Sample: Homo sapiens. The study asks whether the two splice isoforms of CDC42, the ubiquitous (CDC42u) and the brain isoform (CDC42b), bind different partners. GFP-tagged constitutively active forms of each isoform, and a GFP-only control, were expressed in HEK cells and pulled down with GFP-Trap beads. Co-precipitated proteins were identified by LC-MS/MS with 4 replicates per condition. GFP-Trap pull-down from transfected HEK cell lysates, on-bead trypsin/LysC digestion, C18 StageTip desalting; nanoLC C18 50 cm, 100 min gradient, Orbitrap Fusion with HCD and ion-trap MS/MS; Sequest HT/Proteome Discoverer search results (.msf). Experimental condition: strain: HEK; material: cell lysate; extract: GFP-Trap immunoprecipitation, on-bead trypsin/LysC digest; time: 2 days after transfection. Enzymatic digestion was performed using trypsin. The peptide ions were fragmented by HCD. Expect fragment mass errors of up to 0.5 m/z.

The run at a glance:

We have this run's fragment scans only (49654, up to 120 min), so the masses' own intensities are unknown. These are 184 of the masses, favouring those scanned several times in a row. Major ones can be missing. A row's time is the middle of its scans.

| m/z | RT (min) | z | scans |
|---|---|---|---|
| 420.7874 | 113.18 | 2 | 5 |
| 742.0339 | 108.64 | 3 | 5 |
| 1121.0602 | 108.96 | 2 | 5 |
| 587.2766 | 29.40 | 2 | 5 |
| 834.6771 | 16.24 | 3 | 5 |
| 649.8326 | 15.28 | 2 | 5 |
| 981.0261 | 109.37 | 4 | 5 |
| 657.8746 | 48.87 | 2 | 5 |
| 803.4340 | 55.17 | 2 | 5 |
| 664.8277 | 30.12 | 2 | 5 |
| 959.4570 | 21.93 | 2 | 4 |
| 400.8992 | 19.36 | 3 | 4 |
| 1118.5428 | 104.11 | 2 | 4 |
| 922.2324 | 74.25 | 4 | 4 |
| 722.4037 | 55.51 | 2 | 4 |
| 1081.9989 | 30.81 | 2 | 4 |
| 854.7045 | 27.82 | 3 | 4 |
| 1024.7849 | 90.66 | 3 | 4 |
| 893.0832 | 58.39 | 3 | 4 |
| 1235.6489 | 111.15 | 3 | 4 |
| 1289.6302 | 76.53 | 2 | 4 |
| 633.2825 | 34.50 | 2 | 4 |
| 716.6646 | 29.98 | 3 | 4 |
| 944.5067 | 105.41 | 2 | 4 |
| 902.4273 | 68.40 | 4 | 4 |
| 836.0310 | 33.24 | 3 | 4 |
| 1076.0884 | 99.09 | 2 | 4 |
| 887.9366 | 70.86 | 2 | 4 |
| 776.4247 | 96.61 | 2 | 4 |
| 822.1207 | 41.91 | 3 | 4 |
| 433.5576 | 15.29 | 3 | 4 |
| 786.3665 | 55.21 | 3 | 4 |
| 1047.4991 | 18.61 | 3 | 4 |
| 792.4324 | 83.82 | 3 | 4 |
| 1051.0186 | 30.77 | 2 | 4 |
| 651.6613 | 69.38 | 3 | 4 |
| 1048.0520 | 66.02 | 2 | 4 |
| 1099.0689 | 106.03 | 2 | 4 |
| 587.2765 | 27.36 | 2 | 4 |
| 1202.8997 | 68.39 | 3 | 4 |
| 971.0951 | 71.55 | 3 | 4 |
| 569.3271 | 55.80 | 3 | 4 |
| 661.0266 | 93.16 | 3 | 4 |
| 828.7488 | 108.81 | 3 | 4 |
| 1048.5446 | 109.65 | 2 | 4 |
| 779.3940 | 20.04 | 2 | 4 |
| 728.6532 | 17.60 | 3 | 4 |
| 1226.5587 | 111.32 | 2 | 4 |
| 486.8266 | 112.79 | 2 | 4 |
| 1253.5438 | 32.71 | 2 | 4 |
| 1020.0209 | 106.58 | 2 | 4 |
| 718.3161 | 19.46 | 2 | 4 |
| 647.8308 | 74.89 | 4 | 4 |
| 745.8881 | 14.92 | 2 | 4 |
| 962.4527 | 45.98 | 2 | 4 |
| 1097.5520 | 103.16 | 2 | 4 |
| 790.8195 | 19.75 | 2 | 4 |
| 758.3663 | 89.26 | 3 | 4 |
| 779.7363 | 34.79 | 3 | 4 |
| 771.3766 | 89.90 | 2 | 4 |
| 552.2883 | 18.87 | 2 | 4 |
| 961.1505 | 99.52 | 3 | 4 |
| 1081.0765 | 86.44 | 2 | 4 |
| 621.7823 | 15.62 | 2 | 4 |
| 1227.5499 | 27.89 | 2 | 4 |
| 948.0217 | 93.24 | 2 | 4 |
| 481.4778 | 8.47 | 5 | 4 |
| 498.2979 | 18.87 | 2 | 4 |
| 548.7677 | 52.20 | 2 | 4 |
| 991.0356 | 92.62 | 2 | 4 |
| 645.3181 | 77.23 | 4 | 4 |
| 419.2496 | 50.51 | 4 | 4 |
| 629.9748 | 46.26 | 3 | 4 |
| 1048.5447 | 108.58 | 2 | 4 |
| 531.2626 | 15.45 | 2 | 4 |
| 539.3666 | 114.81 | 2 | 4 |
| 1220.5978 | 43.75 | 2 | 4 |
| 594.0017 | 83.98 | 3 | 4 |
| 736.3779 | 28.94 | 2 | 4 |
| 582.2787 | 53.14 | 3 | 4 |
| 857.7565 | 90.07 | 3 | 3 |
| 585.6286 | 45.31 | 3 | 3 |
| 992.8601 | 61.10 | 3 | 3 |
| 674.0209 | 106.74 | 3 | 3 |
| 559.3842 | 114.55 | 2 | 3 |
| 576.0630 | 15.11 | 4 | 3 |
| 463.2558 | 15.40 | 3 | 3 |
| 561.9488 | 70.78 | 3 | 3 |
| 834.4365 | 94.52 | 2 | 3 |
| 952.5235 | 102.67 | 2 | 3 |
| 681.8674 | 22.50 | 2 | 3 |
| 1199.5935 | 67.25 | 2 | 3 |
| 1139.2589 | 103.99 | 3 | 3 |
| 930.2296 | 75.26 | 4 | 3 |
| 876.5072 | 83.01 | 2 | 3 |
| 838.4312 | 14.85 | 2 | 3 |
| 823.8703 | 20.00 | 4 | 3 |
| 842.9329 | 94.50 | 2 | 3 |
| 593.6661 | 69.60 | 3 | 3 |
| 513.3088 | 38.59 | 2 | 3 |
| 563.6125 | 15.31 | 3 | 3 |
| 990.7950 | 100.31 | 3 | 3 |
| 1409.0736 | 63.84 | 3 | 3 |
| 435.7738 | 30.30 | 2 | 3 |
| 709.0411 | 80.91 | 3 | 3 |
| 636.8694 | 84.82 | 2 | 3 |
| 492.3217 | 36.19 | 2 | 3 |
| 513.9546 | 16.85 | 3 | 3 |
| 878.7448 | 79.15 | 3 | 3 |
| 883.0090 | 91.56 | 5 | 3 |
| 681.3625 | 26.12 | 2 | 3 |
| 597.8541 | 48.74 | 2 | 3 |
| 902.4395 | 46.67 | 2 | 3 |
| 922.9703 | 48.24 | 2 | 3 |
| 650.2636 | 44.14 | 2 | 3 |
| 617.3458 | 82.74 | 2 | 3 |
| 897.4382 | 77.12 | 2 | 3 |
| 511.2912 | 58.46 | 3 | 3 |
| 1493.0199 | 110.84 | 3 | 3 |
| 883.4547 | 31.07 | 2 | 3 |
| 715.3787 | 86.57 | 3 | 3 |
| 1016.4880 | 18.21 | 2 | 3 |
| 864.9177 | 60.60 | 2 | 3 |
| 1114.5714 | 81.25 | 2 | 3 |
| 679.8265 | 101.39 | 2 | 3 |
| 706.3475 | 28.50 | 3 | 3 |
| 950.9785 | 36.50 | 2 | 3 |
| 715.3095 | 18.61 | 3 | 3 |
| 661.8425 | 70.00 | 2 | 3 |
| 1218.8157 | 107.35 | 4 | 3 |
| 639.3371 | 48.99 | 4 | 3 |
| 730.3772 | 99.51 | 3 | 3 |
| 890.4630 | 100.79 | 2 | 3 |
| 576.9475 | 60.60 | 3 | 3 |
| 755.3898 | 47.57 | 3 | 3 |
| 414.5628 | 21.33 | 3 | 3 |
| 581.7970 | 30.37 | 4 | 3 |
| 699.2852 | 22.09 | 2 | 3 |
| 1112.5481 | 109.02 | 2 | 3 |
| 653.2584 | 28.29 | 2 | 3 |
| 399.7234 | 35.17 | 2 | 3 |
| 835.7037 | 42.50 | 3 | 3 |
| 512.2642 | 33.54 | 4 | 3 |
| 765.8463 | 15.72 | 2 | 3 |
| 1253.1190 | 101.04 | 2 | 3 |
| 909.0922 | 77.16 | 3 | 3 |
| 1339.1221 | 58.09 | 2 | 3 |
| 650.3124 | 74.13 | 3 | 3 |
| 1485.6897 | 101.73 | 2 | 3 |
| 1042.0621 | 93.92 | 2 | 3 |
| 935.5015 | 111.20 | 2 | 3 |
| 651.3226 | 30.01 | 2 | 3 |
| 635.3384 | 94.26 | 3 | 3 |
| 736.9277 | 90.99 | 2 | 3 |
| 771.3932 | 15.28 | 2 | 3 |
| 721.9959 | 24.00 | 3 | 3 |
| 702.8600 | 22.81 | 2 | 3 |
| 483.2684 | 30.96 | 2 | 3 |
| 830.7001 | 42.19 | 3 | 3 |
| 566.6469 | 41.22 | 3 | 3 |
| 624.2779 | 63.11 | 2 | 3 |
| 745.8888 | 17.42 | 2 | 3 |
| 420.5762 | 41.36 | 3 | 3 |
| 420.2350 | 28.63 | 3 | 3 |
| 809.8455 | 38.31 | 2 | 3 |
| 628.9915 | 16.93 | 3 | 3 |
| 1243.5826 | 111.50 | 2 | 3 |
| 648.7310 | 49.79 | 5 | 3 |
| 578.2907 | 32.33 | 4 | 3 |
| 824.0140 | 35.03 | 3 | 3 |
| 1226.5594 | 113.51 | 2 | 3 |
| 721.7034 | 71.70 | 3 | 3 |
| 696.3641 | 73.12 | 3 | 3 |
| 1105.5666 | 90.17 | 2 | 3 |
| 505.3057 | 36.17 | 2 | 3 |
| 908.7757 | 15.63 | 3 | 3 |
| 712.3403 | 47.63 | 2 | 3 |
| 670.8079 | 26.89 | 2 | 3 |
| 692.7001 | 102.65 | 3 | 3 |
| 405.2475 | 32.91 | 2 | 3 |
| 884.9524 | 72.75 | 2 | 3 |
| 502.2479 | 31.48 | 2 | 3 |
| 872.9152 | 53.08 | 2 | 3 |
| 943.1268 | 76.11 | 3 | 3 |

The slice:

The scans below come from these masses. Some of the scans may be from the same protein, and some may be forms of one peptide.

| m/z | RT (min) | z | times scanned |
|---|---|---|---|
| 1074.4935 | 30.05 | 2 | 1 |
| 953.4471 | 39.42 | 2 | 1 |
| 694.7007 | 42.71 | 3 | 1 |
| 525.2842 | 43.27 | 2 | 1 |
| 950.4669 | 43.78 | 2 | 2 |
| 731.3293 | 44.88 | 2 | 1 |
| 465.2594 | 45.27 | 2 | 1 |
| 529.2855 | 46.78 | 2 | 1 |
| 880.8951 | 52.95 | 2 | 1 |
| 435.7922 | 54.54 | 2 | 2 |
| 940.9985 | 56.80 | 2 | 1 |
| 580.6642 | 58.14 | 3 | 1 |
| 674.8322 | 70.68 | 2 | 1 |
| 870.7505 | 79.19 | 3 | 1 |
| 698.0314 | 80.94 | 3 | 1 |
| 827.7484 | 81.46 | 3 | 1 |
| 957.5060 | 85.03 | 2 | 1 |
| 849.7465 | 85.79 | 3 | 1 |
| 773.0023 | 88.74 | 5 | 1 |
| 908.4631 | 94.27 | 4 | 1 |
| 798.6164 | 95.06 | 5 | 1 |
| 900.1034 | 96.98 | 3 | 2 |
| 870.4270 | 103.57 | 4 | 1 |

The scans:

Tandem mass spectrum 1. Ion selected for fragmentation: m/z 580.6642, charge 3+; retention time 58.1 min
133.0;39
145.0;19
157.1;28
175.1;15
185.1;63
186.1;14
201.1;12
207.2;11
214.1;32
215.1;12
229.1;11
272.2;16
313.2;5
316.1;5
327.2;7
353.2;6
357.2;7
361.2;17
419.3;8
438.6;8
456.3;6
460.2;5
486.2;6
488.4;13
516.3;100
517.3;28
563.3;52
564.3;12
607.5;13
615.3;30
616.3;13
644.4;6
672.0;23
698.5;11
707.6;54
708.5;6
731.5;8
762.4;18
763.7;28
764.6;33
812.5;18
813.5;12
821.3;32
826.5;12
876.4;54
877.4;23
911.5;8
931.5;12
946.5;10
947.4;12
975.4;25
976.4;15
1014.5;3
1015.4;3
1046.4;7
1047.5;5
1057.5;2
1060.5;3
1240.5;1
Interpretation: VNLAELEKEVGNLRR (near certain)
Interpreted peaks: 157.1 (y1-H2O), 175.1 (y1), 214.1 (b2), 313.2 (y2-H2O), 327.2 (b3), 486.2 (y8++), 563.3 (b10++), 607.5 (y10++), 615.3 (y5), 616.3 (y5 13C), 672.0 (y11++), 698.5 (y12-H2O++), 707.6 (y12++), 763.7 (y13++), 821.3 (y14++), 826.5 (y7-NH3)

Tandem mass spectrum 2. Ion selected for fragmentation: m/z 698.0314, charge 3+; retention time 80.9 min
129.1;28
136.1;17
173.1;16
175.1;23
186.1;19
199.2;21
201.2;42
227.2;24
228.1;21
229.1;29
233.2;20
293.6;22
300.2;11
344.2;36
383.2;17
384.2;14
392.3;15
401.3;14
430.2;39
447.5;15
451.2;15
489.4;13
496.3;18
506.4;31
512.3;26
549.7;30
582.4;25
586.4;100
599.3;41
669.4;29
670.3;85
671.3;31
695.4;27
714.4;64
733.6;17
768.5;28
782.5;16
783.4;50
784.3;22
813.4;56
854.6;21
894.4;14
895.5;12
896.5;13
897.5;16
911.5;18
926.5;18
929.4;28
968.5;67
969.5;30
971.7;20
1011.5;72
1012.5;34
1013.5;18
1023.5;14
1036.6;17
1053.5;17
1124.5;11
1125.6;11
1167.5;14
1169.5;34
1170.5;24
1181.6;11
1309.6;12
Interpretation: SLLHMISNDIGQLACLHAR (very likely)
Interpreted peaks: 173.1 (a2), 175.1 (y1), 201.2 (b2), 229.1 (y2-NH3), 300.2 (y5++), 383.2 (y3), 451.2 (b4), 496.3 (y4), 506.4 (b9++), 599.3 (y5), 670.3 (y6), 671.3 (y6 13C), 695.4 (b6), 782.5 (b7), 783.4 (y7), 784.3 (y7 13C), 896.5 (b8), 911.5 (y8), 968.5 (y9), 969.5 (y9 13C), 1011.5 (b9), 1012.5 (b9 13C), 1124.5 (b10), 1181.6 (b11), 1309.6 (b12)

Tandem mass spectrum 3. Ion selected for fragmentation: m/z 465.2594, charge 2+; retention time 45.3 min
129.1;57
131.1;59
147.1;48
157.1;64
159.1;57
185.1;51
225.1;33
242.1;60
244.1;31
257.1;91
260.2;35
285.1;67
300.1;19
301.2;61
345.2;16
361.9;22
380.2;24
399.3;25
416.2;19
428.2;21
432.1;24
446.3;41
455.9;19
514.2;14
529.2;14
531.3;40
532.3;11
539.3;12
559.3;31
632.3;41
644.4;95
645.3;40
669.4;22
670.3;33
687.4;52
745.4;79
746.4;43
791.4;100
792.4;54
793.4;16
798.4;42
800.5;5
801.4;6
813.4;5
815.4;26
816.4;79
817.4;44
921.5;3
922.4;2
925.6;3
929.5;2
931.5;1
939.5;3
Interpretation: IALCIDGPK (very likely)
Interpreted peaks: 129.1 (y1-H2O), 147.1 (y1), 157.1 (a2), 185.1 (b2), 244.1 (y2), 301.2 (y3), 416.2 (y4), 514.2 (b5), 529.2 (y5), 632.3 (y6), 745.4 (y7), 746.4 (y7 13C), 816.4 (y8), 817.4 (y8 13C)

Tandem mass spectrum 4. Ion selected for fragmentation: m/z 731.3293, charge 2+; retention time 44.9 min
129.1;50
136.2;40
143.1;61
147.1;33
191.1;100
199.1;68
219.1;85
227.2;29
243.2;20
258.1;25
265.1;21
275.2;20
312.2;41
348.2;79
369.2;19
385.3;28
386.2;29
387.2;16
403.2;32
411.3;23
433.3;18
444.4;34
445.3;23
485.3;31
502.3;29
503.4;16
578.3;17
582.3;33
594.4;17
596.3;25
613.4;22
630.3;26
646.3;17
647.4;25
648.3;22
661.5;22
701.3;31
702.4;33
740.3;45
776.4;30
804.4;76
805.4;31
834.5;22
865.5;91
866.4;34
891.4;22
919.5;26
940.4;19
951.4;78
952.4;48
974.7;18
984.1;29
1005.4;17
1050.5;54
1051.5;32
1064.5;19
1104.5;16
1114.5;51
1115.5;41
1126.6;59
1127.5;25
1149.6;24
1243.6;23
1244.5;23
Interpretation: SMEYFCAQVQQK (very likely)
Interpreted peaks: 129.1 (y1-H2O), 136.2 (immonium Y), 147.1 (y1), 191.1 (a2), 219.1 (b2), 258.1 (y2-NH3), 275.2 (y2), 348.2 (b3), 385.3 (y3-H2O), 386.2 (y3-NH3), 403.2 (y3), 502.3 (y4), 613.4 (y5-NH3 or y10-H2O++), 630.3 (y5), 701.3 (y6), 804.4 (y7), 805.4 (y7 13C), 951.4 (y8), 952.4 (y8 13C), 1114.5 (y9), 1115.5 (y9 13C), 1243.6 (y10)

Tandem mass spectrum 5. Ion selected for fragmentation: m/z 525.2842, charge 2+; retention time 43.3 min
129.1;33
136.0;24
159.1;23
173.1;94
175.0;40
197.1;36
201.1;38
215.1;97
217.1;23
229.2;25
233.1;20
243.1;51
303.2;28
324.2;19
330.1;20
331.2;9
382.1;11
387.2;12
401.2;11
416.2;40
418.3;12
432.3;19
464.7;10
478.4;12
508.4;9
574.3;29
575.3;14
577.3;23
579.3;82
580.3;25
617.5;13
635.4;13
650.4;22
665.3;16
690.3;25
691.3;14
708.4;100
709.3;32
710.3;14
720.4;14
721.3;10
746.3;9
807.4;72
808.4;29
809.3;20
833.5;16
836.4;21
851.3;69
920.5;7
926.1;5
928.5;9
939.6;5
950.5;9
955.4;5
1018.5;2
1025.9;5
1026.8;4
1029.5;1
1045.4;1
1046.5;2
Interpretation: ELVEYLQR (near certain)
Interpreted peaks: 136.0 (immonium Y), 175.0 (y1), 215.1 (a2), 243.1 (b2), 303.2 (y2), 324.2 (b3-H2O), 416.2 (y3), 579.3 (y4), 580.3 (y4 13C), 690.3 (y5-H2O), 708.4 (y5), 709.3 (y5 13C), 807.4 (y6), 808.4 (y6 13C), 920.5 (y7)

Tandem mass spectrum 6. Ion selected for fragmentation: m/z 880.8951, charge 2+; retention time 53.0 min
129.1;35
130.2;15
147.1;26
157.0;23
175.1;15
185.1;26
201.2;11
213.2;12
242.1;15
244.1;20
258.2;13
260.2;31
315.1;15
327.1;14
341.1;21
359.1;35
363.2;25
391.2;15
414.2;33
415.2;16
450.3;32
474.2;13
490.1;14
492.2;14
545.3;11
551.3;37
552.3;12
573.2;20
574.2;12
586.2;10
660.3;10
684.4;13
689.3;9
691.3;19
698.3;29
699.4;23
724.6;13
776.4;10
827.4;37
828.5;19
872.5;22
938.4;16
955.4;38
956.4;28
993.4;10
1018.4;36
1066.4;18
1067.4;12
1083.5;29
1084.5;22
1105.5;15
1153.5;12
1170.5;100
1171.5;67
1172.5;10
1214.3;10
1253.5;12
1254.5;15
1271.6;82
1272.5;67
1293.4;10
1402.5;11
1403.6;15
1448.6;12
Interpretation: VGSDMTSQQEFTSCLK (very likely)
Interpreted peaks: 129.1 (a2), 147.1 (y1), 157.0 (b2), 242.1 (y2-H2O), 244.1 (b3), 260.2 (y2), 341.1 (b4-H2O), 359.1 (b4), 363.2 (y3), 450.3 (y4), 490.1 (b5), 551.3 (y5), 552.3 (y5 13C), 573.2 (b6-H2O), 660.3 (b7-H2O), 698.3 (y6), 827.4 (y7), 828.5 (y7 13C), 938.4 (y8-NH3), 955.4 (y8), 956.4 (y8 13C), 1066.4 (y9-NH3), 1067.4 (y9-NH3 13C), 1083.5 (y9), 1084.5 (y9 13C), 1153.5 (y10-NH3), 1170.5 (y10), 1171.5 (y10 13C), 1253.5 (y11-H2O), 1254.5 (y11-NH3), 1271.6 (y11), 1272.5 (y11 13C), 1402.5 (y12)

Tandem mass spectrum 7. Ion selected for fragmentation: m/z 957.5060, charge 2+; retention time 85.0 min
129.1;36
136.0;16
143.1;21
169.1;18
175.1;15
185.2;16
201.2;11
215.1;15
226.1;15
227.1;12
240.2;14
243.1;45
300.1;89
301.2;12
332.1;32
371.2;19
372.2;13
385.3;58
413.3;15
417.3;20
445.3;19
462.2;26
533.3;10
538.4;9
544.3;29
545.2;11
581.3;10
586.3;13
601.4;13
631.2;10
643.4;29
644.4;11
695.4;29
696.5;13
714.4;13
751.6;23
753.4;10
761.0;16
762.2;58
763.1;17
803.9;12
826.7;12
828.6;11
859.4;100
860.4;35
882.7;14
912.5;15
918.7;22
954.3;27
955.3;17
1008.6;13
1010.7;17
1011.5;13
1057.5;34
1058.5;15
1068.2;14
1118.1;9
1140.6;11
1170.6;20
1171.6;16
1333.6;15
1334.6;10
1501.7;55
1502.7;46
Interpretation: LEGIPAYIVVPQTAPDCK (very likely)
Interpreted peaks: 129.1 (y1-H2O), 136.0 (immonium Y), 215.1 (a2), 226.1 (b2-NH3), 243.1 (b2), 300.1 (b3), 385.3 (a4), 413.3 (b4), 462.2 (y4), 533.3 (y5), 581.3 (b6), 751.6 (y14++), 762.2 (y7), 763.1 (y7 13C), 859.4 (y8), 860.4 (y8 13C), 1057.5 (y10), 1058.5 (y10 13C), 1170.6 (y11), 1171.6 (y11 13C), 1333.6 (y12), 1334.6 (y12 13C), 1501.7 (y14), 1502.7 (y14 13C)

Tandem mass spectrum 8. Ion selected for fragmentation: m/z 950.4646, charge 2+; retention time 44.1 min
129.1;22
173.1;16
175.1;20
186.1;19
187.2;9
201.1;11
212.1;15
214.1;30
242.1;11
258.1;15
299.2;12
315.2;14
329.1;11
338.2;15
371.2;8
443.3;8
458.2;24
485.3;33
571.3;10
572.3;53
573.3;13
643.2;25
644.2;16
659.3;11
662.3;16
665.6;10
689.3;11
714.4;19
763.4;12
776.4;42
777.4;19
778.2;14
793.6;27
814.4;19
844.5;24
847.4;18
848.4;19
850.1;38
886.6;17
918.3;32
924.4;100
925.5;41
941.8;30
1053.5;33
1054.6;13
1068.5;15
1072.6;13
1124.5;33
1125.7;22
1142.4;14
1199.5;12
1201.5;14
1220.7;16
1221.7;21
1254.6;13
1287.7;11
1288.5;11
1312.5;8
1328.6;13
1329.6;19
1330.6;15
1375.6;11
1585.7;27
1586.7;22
Interpretation: NVTPNSYAEPLAAPGGGER (near certain)
Interpreted peaks: 175.1 (y1), 186.1 (a2), 214.1 (b2), 315.2 (b3), 458.2 (y5-NH3), 572.3 (y6), 573.3 (y6 13C), 643.2 (y7), 714.4 (y8), 776.4 (b7), 777.4 (b7 13C), 793.6 (y16++), 847.4 (b8), 924.4 (y10), 925.5 (y10 13C), 941.8 (prec-H2O++), 1053.5 (y11), 1054.6 (y11 13C), 1124.5 (y12), 1125.7 (y12 13C), 1287.7 (y13), 1328.6 (b13), 1585.7 (y16), 1586.7 (y16 13C)

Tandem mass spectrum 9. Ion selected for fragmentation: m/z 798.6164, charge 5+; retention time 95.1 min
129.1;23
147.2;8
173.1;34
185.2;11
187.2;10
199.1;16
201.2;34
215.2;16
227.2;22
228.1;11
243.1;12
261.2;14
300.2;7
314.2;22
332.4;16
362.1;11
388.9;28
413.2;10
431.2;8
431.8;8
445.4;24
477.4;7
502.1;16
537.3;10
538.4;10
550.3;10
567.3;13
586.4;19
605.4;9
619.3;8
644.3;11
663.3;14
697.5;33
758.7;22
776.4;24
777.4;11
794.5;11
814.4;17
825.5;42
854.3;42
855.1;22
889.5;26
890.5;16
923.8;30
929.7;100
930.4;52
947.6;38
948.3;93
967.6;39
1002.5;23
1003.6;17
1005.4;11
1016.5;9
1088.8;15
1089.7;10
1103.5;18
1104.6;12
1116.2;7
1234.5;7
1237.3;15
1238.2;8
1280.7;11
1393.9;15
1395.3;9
Interpretation: ISPDTVLHLILPESPGSHEESREYSLEEVKELLNK via the M+1 peak (toss-up)
Interpreted peaks: 129.1 (y1-H2O), 147.2 (y1), 173.1 (a2), 201.2 (b2), 243.1 (y2-H2O), 261.2 (y2), 413.2 (b4), 758.7 (b14++), 825.5 (y21+++ or y7-H2O), 854.3 (y22+++), 929.7 (y24+++), 947.6 (b18++), 967.6 (y25+++), 1237.3 (y21++), 1280.7 (y22++), 1393.9 (y24++)

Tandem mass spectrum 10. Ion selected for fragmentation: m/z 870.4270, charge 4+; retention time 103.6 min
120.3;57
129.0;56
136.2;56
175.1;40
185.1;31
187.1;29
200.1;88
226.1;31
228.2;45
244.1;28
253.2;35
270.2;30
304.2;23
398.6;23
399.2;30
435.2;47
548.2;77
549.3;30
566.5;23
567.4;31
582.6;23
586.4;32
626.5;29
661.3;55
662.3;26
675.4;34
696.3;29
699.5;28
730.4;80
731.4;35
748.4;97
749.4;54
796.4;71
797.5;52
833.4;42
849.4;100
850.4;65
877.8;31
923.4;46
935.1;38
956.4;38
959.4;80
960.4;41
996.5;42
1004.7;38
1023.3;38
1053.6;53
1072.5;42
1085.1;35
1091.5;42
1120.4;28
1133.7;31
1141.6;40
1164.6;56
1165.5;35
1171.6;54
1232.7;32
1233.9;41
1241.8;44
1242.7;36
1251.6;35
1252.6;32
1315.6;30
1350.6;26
Interpretation: KLSDQCTGLQGFLVFHSFGGGTGSGFTSLLMER via the M+1 peak (likely); or KLSDQCTGLQ[+0.9840]GFLVFHSFGGGTGSGFTSLLMER (long shot)
The 1 Da shift has two readings: isotope or deamidation.
Interpreted peaks, taking the likeliest candidate: 120.3 (immonium F), 175.1 (y1), 304.2 (y2), 435.2 (y3), 548.2 (y4), 549.3 (y4 13C), 566.5 (b11++), 661.3 (y5), 662.3 (y5 13C), 675.4 (b6), 696.3 (b13++ or y20+++), 748.4 (y6), 749.4 (y6 13C), 833.4 (b8), 849.4 (y7), 850.4 (y7 13C), 996.5 (y8), 1053.6 (y9), 1241.8 (b25++), 1315.6 (b26++)

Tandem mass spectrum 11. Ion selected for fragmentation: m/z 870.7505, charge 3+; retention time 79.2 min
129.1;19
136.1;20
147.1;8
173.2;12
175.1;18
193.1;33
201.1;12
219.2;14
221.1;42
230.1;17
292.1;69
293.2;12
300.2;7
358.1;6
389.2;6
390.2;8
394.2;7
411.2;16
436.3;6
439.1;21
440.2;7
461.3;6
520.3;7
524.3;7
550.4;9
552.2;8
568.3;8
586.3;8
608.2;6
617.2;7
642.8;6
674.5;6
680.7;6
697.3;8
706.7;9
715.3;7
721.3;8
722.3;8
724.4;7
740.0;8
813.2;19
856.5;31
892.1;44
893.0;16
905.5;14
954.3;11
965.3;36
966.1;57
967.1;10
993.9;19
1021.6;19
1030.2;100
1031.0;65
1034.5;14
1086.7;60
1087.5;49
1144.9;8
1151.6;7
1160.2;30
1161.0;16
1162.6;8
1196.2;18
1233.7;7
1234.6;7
Interpretation: GYAFIEFASFEDAKEALNSCNKR (very likely)
Interpreted peaks: 136.1 (immonium Y), 175.1 (y1), 193.1 (a2), 221.1 (b2), 292.1 (b3), 411.2 (a4), 439.1 (b4), 440.2 (b4 13C), 520.3 (y4), 524.3 (a5), 552.2 (b5), 617.2 (y11++), 721.3 (y6), 813.2 (y14++), 856.5 (y15++), 892.1 (y16++), 905.5 (y8), 965.3 (y17++), 993.9 (b18-NH3++ or b18-H2O++), 1030.2 (y18++), 1034.5 (y9), 1086.7 (y19++), 1160.2 (y20++), 1162.6 (y10), 1233.7 (y11)

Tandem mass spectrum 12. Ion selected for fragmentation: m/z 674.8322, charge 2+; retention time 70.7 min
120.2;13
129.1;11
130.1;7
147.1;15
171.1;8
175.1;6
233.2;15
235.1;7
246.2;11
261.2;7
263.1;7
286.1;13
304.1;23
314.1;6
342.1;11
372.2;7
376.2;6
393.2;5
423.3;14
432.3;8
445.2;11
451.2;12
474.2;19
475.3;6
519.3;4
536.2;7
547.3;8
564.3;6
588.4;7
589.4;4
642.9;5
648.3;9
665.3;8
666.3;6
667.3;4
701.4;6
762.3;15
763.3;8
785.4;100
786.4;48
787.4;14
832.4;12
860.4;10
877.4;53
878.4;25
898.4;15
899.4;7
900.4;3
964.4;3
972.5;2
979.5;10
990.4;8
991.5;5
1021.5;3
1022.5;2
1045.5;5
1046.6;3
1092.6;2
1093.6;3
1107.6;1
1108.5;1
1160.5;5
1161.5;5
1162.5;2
Interpretation: STDFLPVDCPVR (very likely)
Interpreted peaks: 120.2 (immonium F), 171.1 (b2-H2O), 175.1 (y1), 286.1 (b3-H2O), 304.1 (b3), 393.2 (y7++), 423.3 (a4), 451.2 (b4), 474.2 (y4), 475.3 (y4 13C), 536.2 (a5), 564.3 (b5), 785.4 (y7), 786.4 (y7 13C), 898.4 (y8), 899.4 (y8 13C), 1045.5 (y9), 1046.6 (y9 13C), 1160.5 (y10)

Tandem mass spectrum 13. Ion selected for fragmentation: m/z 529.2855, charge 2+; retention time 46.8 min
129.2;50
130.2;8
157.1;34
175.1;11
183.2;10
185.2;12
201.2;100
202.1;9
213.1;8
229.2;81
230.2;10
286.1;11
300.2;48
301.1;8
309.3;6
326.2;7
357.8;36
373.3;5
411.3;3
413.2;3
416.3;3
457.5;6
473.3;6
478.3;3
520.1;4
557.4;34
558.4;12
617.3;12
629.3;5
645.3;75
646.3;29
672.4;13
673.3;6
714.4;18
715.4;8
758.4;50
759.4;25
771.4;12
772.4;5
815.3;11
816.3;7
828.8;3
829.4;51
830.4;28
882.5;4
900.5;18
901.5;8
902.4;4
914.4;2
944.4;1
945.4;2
Interpretation: DLALDGGLQR (near certain)
Interpreted peaks: 157.1 (y1-H2O), 175.1 (y1), 201.2 (a2), 229.2 (b2), 286.1 (y2-NH3), 300.2 (b3), 413.2 (b4), 416.3 (y3), 473.3 (y4), 645.3 (y6), 646.3 (y6 13C), 758.4 (y7), 759.4 (y7 13C), 829.4 (y8), 830.4 (y8 13C)

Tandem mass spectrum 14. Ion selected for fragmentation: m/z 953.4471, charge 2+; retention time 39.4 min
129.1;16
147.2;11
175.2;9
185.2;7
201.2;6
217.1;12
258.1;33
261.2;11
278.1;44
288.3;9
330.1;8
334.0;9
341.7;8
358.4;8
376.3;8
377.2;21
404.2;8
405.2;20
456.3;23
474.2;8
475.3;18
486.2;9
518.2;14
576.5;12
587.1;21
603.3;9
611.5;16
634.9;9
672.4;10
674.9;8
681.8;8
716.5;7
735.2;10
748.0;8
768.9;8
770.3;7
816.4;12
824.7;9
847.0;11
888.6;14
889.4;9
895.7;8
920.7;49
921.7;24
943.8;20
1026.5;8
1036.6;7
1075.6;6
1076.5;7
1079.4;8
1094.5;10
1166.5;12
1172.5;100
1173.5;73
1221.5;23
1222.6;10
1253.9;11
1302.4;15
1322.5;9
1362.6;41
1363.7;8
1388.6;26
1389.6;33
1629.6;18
Interpretation: AADFLSEPEGGPEMAKEK (near certain)
Interpreted peaks: 129.1 (y1-H2O), 147.2 (y1), 258.1 (b3), 377.2 (a4), 404.2 (y3), 405.2 (b4), 474.2 (y9++), 475.3 (y4), 518.2 (b5), 889.4 (y8), 1075.6 (y10), 1172.5 (y11), 1173.5 (y11 13C), 1388.6 (y13)

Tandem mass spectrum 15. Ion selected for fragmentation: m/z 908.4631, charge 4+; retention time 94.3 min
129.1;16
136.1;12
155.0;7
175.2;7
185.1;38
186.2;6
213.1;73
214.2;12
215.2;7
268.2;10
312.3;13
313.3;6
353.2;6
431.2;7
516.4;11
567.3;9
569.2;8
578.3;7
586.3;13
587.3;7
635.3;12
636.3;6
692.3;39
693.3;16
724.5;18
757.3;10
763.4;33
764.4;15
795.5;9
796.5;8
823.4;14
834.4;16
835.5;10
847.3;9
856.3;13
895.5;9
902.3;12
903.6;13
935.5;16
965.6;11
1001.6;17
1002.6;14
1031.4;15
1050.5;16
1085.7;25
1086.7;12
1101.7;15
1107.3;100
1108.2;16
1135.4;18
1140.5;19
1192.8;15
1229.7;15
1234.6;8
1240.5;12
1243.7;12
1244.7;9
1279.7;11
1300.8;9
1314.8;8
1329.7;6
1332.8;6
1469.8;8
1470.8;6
Interpretation: LVVPGLLGSMALSN[Deamidated]HYRSEDLLDVDTAAGGFQQR (long shot); or LVVPGLLGSMALSNHYR[Deamidated]SEDLLDVDTAAGGFQQR (long shot); or LVVPGLLGSMALSNHYRSEDLLDVDTAAGGFQQR via the M+1 peak (long shot)
Interpreted peaks, taking the likeliest candidate: 136.1 (immonium Y), 175.2 (y1), 185.1 (a2), 213.1 (b2), 312.3 (b3), 431.2 (y3), 578.3 (y4), 635.3 (y5), 636.3 (y5 13C), 692.3 (y6), 693.3 (y6 13C), 763.4 (y7), 764.4 (y7 13C), 834.4 (y8), 835.5 (y8 13C), 935.5 (y9), 1050.5 (y10), 1107.3 (y31+++), 1140.5 (y32+++), 1240.5 (y22++), 1332.8 (y24++)

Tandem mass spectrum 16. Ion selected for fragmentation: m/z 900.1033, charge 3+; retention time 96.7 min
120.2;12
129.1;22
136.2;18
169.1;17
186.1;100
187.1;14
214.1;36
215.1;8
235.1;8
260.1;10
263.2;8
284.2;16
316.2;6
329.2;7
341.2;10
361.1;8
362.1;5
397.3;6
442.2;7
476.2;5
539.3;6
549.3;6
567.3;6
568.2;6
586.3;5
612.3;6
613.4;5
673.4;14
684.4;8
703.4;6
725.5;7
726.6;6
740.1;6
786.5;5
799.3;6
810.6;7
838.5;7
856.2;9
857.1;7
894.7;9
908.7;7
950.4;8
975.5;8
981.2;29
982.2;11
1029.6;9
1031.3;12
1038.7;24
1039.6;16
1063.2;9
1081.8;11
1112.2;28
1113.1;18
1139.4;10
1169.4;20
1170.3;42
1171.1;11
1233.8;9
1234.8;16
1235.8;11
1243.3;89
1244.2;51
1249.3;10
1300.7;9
Interpretation: NVFDFDSYNNDMREILINTLHK (near certain)
Interpreted peaks: 120.2 (immonium F), 129.1 (y1-H2O), 136.2 (immonium Y), 186.1 (a2), 214.1 (b2), 284.2 (y2), 361.1 (b3), 397.3 (y3), 476.2 (b4), 612.3 (y5), 684.4 (y11++), 725.5 (y6), 799.3 (y13++), 838.5 (y7), 856.2 (y14++), 981.2 (y16++), 1029.6 (y17-H2O++), 1038.7 (y17++), 1112.2 (y18++), 1169.4 (y19++), 1243.3 (y20++)

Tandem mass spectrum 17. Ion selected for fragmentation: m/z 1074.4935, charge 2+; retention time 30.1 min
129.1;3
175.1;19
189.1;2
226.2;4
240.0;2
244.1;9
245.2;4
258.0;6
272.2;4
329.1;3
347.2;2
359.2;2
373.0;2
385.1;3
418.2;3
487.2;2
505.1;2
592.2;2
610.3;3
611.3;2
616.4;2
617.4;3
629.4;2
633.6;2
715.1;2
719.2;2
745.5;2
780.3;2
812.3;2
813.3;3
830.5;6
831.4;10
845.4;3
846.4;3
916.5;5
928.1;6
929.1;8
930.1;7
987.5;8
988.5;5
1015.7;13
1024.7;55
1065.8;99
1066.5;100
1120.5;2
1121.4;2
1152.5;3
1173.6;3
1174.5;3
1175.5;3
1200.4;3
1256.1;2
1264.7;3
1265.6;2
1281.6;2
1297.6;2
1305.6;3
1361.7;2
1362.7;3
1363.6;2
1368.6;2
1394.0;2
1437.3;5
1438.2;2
Interpretation: KPVSASGKEM[+15.9949]DWAQMACHR (likely); or KPVSASGKEMDWAQM[+15.9949]ACHR (long shot)
The peaks do not settle the modification site.
Interpreted peaks, taking the likeliest candidate: 175.1 (y1), 226.2 (b2), 610.3 (b7-NH3), 617.4 (y5), 745.5 (y6), 987.5 (b18++), 1065.8 (prec-H2O++), 1066.5 (prec-NH3++)

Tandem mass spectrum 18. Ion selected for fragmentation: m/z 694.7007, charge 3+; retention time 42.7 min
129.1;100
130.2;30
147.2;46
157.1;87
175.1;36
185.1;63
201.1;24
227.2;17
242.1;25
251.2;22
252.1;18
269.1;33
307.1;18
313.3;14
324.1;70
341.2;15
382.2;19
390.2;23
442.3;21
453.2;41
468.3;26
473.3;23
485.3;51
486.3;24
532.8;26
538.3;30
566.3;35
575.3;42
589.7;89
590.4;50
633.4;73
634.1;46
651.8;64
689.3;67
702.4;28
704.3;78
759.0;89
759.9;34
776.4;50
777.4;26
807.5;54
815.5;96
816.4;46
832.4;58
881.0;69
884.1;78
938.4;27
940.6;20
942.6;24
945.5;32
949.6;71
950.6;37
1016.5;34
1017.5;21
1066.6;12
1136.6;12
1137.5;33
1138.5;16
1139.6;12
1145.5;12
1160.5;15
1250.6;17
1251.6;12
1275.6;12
Interpretation: AIMHLLQMQALKEGQGGEK (near certain)
Interpreted peaks: 129.1 (y1-H2O), 147.2 (y1), 157.1 (a2), 185.1 (b2), 227.2 (b4++), 382.2 (y11+++), 390.2 (y4), 453.2 (b4), 473.3 (y9++), 566.3 (b5), 575.3 (y6), 589.7 (y16+++), 633.4 (y17+++), 702.4 (y13++), 704.3 (y7), 759.0 (y14++), 807.5 (b7), 815.5 (y15++), 832.4 (y8), 884.1 (y16++), 938.4 (b8), 940.6 (y17-H2O++), 945.5 (y9), 949.6 (y17++), 1016.5 (y10), 1017.5 (y10 13C), 1066.6 (b9), 1137.5 (b10), 1138.5 (b10 13C), 1250.6 (b11), 1251.6 (b11 13C), 1275.6 (y12)

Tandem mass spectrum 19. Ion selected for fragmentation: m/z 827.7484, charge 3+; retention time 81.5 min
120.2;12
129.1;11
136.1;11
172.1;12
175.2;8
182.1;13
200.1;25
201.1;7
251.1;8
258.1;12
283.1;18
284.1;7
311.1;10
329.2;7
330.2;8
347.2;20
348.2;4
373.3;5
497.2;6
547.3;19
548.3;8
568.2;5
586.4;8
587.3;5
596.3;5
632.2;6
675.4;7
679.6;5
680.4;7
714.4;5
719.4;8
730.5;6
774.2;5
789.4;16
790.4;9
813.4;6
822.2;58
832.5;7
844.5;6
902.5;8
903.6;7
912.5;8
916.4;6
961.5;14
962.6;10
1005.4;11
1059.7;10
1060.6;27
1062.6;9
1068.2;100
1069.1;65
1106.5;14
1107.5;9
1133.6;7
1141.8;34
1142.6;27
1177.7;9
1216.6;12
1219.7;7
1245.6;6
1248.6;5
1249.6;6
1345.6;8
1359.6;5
Interpretation: QAFPNTNRWFLTCINQPQFR (very likely)
Interpreted peaks: 120.2 (immonium F), 172.1 (a2), 175.2 (y1), 182.1 (b2-H2O), 200.1 (b2), 329.2 (b3-H2O), 347.2 (b3), 547.3 (y4), 548.3 (y4 13C), 632.2 (b10++), 675.4 (y5), 789.4 (y6), 902.5 (y7), 1005.4 (y8), 1068.2 (y17++), 1106.5 (y9), 1107.5 (y9 13C), 1141.8 (y18++), 1219.7 (y10), 1245.6 (b10-NH3)

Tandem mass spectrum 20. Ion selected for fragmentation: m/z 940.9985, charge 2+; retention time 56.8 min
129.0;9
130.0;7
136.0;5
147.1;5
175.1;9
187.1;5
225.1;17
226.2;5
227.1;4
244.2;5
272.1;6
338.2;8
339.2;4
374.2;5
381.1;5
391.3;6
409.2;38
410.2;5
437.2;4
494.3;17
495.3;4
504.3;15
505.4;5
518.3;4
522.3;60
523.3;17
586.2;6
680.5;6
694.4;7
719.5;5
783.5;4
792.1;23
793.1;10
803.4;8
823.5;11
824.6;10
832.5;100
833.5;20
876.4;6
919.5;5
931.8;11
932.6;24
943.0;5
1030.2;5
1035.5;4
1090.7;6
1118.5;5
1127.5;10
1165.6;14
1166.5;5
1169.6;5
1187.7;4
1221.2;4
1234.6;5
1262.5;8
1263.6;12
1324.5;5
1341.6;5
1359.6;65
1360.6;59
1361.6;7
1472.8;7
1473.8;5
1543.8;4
Interpretation: HSLALPPGGVEEHGPAVTL (near certain)
Interpreted peaks: 225.1 (b2), 338.2 (b3), 381.1 (a4), 391.3 (b4-H2O), 409.2 (b4), 410.2 (b4 13C), 494.3 (a5), 504.3 (b5-H2O), 505.4 (b5-H2O 13C), 522.3 (b5), 523.3 (b5 13C), 680.5 (y14++), 694.4 (y7), 823.5 (y8), 931.8 (prec-H2O++), 1090.7 (y11-H2O), 1165.6 (y12), 1166.5 (y12 13C), 1169.6 (b12-H2O), 1187.7 (b12), 1262.5 (y13), 1324.5 (b13), 1359.6 (y14), 1360.6 (y14 13C), 1472.8 (y15), 1473.8 (y15 13C), 1543.8 (y16)

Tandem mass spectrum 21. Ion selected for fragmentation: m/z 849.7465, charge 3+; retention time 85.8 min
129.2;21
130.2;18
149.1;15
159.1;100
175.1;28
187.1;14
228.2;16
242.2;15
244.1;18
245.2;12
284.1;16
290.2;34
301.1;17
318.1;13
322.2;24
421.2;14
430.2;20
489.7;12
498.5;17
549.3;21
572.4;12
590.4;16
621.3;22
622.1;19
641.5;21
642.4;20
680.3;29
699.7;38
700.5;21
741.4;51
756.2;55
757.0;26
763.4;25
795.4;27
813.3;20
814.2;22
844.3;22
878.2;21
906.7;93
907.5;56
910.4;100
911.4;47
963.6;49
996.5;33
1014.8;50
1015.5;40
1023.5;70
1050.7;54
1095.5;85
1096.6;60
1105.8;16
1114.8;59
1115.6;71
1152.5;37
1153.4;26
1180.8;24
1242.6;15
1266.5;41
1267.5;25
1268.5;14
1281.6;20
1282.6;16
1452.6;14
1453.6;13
Interpretation: LNEERVPGTVWNEIDDMQVFR (near certain)
Interpreted peaks: 159.1 (immonium W), 175.1 (y1), 228.2 (b2), 322.2 (y2), 421.2 (y3), 549.3 (y4), 641.5 (b11++), 680.3 (y5), 741.4 (b6), 795.4 (y6), 910.4 (y7), 911.4 (y7 13C), 996.5 (b9), 1023.5 (y8), 1095.5 (b10), 1096.6 (b10 13C), 1152.5 (y9), 1153.4 (y9 13C), 1266.5 (y10), 1267.5 (y10 13C), 1281.6 (b11), 1282.6 (b11 13C), 1452.6 (y11), 1453.6 (y11 13C)

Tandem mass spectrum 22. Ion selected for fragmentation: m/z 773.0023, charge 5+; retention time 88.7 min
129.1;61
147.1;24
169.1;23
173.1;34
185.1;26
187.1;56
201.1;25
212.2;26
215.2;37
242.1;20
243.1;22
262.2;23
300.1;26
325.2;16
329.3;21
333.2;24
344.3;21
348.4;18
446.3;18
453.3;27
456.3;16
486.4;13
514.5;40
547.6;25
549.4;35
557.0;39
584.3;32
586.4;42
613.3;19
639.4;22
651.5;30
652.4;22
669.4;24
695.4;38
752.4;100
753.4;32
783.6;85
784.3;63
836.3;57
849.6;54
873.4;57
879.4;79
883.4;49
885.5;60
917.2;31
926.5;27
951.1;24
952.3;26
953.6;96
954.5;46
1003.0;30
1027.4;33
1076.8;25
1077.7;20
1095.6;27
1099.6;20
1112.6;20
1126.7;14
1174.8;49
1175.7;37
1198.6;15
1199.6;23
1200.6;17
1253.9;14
Interpretation: DAIKPNLMQTLEGTPVFVHAGPFANIAHGNSSVLADK via the M+1 peak (very likely)
Interpreted peaks: 129.1 (y1-H2O), 147.1 (y1), 169.1 (b2-H2O), 187.1 (b2), 262.2 (y2), 300.1 (b3), 333.2 (y3), 446.3 (y4), 514.5 (y10++), 557.0 (b10++), 613.3 (b11++), 639.4 (b6), 752.4 (b7), 753.4 (b7 13C), 783.6 (y23+++), 836.3 (y25+++), 849.6 (y17++), 879.4 (y26+++), 883.4 (b8), 917.2 (y27+++), 953.6 (y19++), 1003.0 (y20++), 1027.4 (y10), 1076.8 (y21++), 1095.6 (b10-NH3), 1112.6 (b10), 1174.8 (y23++), 1253.9 (y25++)

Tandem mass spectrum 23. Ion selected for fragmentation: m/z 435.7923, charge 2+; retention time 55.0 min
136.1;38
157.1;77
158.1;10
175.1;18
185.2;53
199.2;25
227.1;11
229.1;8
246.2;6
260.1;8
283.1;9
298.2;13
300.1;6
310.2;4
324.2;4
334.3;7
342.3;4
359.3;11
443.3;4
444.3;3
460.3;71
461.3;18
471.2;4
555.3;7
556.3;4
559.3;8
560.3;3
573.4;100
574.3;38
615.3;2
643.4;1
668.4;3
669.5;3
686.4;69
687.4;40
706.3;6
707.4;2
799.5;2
Interpretation: ALILTLAR (near certain)
Interpreted peaks: 157.1 (a2 or y1-H2O), 175.1 (y1), 185.2 (b2), 229.1 (y2-NH3), 246.2 (y2), 298.2 (b3), 342.3 (y3-NH3), 359.3 (y3), 443.3 (y4-NH3), 460.3 (y4), 461.3 (y4 13C), 555.3 (y5-H2O), 573.4 (y5), 574.3 (y5 13C), 669.5 (y6-NH3), 686.4 (y6), 687.4 (y6 13C)

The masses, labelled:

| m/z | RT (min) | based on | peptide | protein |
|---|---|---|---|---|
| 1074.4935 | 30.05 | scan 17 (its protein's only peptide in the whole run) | KPVSASGKEM[+15.9949]DWAQMACHR (site uncertain) | SMG5 (rests on one peptide) |
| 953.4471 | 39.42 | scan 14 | AADFLSEPEGGPEMAKEK | RNF213 |
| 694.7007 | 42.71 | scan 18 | AIMHLLQMQALKEGQGGEK | FOCAD |
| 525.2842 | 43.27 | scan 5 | ELVEYLQR | FASTKD3 |
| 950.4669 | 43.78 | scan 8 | NVTPNSYAEPLAAPGGGER | HOXC10 |
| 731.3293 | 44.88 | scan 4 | SMEYFCAQVQQK | CLASP2 |
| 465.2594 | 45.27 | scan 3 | IALCIDGPK | FASTKD3 |
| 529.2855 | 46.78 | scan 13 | DLALDGGLQR | PARD6G |
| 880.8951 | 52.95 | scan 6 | VGSDMTSQQEFTSCLK | PEX19 |
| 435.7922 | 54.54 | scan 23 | ALILTLAR | MED23 |
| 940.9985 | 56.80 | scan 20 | HSLALPPGGVEEHGPAVTL | PARD6G |
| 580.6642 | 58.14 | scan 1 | VNLAELEKEVGNLRR | DAAM2 |
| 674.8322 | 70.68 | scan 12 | STDFLPVDCPVR | RNF213 |
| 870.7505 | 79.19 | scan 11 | GYAFIEFASFEDAKEALNSCNKR | NCL |
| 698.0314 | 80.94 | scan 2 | SLLHMISNDIGQLACLHAR | PANK4 |
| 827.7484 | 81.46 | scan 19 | QAFPNTNRWFLTCINQPQFR | EEF1G |
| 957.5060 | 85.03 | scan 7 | LEGIPAYIVVPQTAPDCK | SRR |
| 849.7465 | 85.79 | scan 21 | LNEERVPGTVWNEIDDMQVFR | DAAM2 |
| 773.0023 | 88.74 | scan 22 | DAIKPNLMQTLEGTPVFVHAGPFANIAHGNSSVLADK via the M+1 peak | MTHFD1L |
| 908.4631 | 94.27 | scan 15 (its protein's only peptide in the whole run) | LVVPGLLGSMALSN[Deamidated]HYRSEDLLDVDTAAGGFQQR (only a guess) | FBXO3, if the peptide is right (rests on one peptide) |
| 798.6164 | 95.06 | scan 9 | ISPDTVLHLILPESPGSHEESREYSLEEVKELLNK via the M+1 peak (only a guess) | RNF213, if the peptide is right |
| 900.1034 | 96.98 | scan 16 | NVFDFDSYNNDMREILINTLHK | VWA8 |
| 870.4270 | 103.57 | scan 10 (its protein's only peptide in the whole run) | KLSDQCTGLQGFLVFHSFGGGTGSGFTSLLMER via the M+1 peak (uncertain) | TUBA4A, if the peptide is right (rests on one peptide) |

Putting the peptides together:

- Scans 1 and 21: 2 peptides of Disheveled-associated activator of morphogenesis 2 (DAAM2, Q86T65). These scans cover residues 613-633 and 872-886 of its 1068 residues.
- Scans 3 and 5: 2 peptides of FAST kinase domain-containing protein 3, mitochondrial (FASTKD3, Q14CZ7). These scans cover residues 591-599 and 642-649 of its 662 residues.
- Scans 12 and 14: 2 peptides of E3 ubiquitin-protein ligase RNF213 (RNF213, Q63HN8). These scans cover residues 606-617 and 4239-4256 of its 5207 residues. Scan 9 may belong here too.
- Scans 13 and 20: 2 peptides of Partitioning defective 6 homolog gamma (PARD6G, Q9BYG4). These scans cover residues 338-347 and 358-376 of its 376 residues.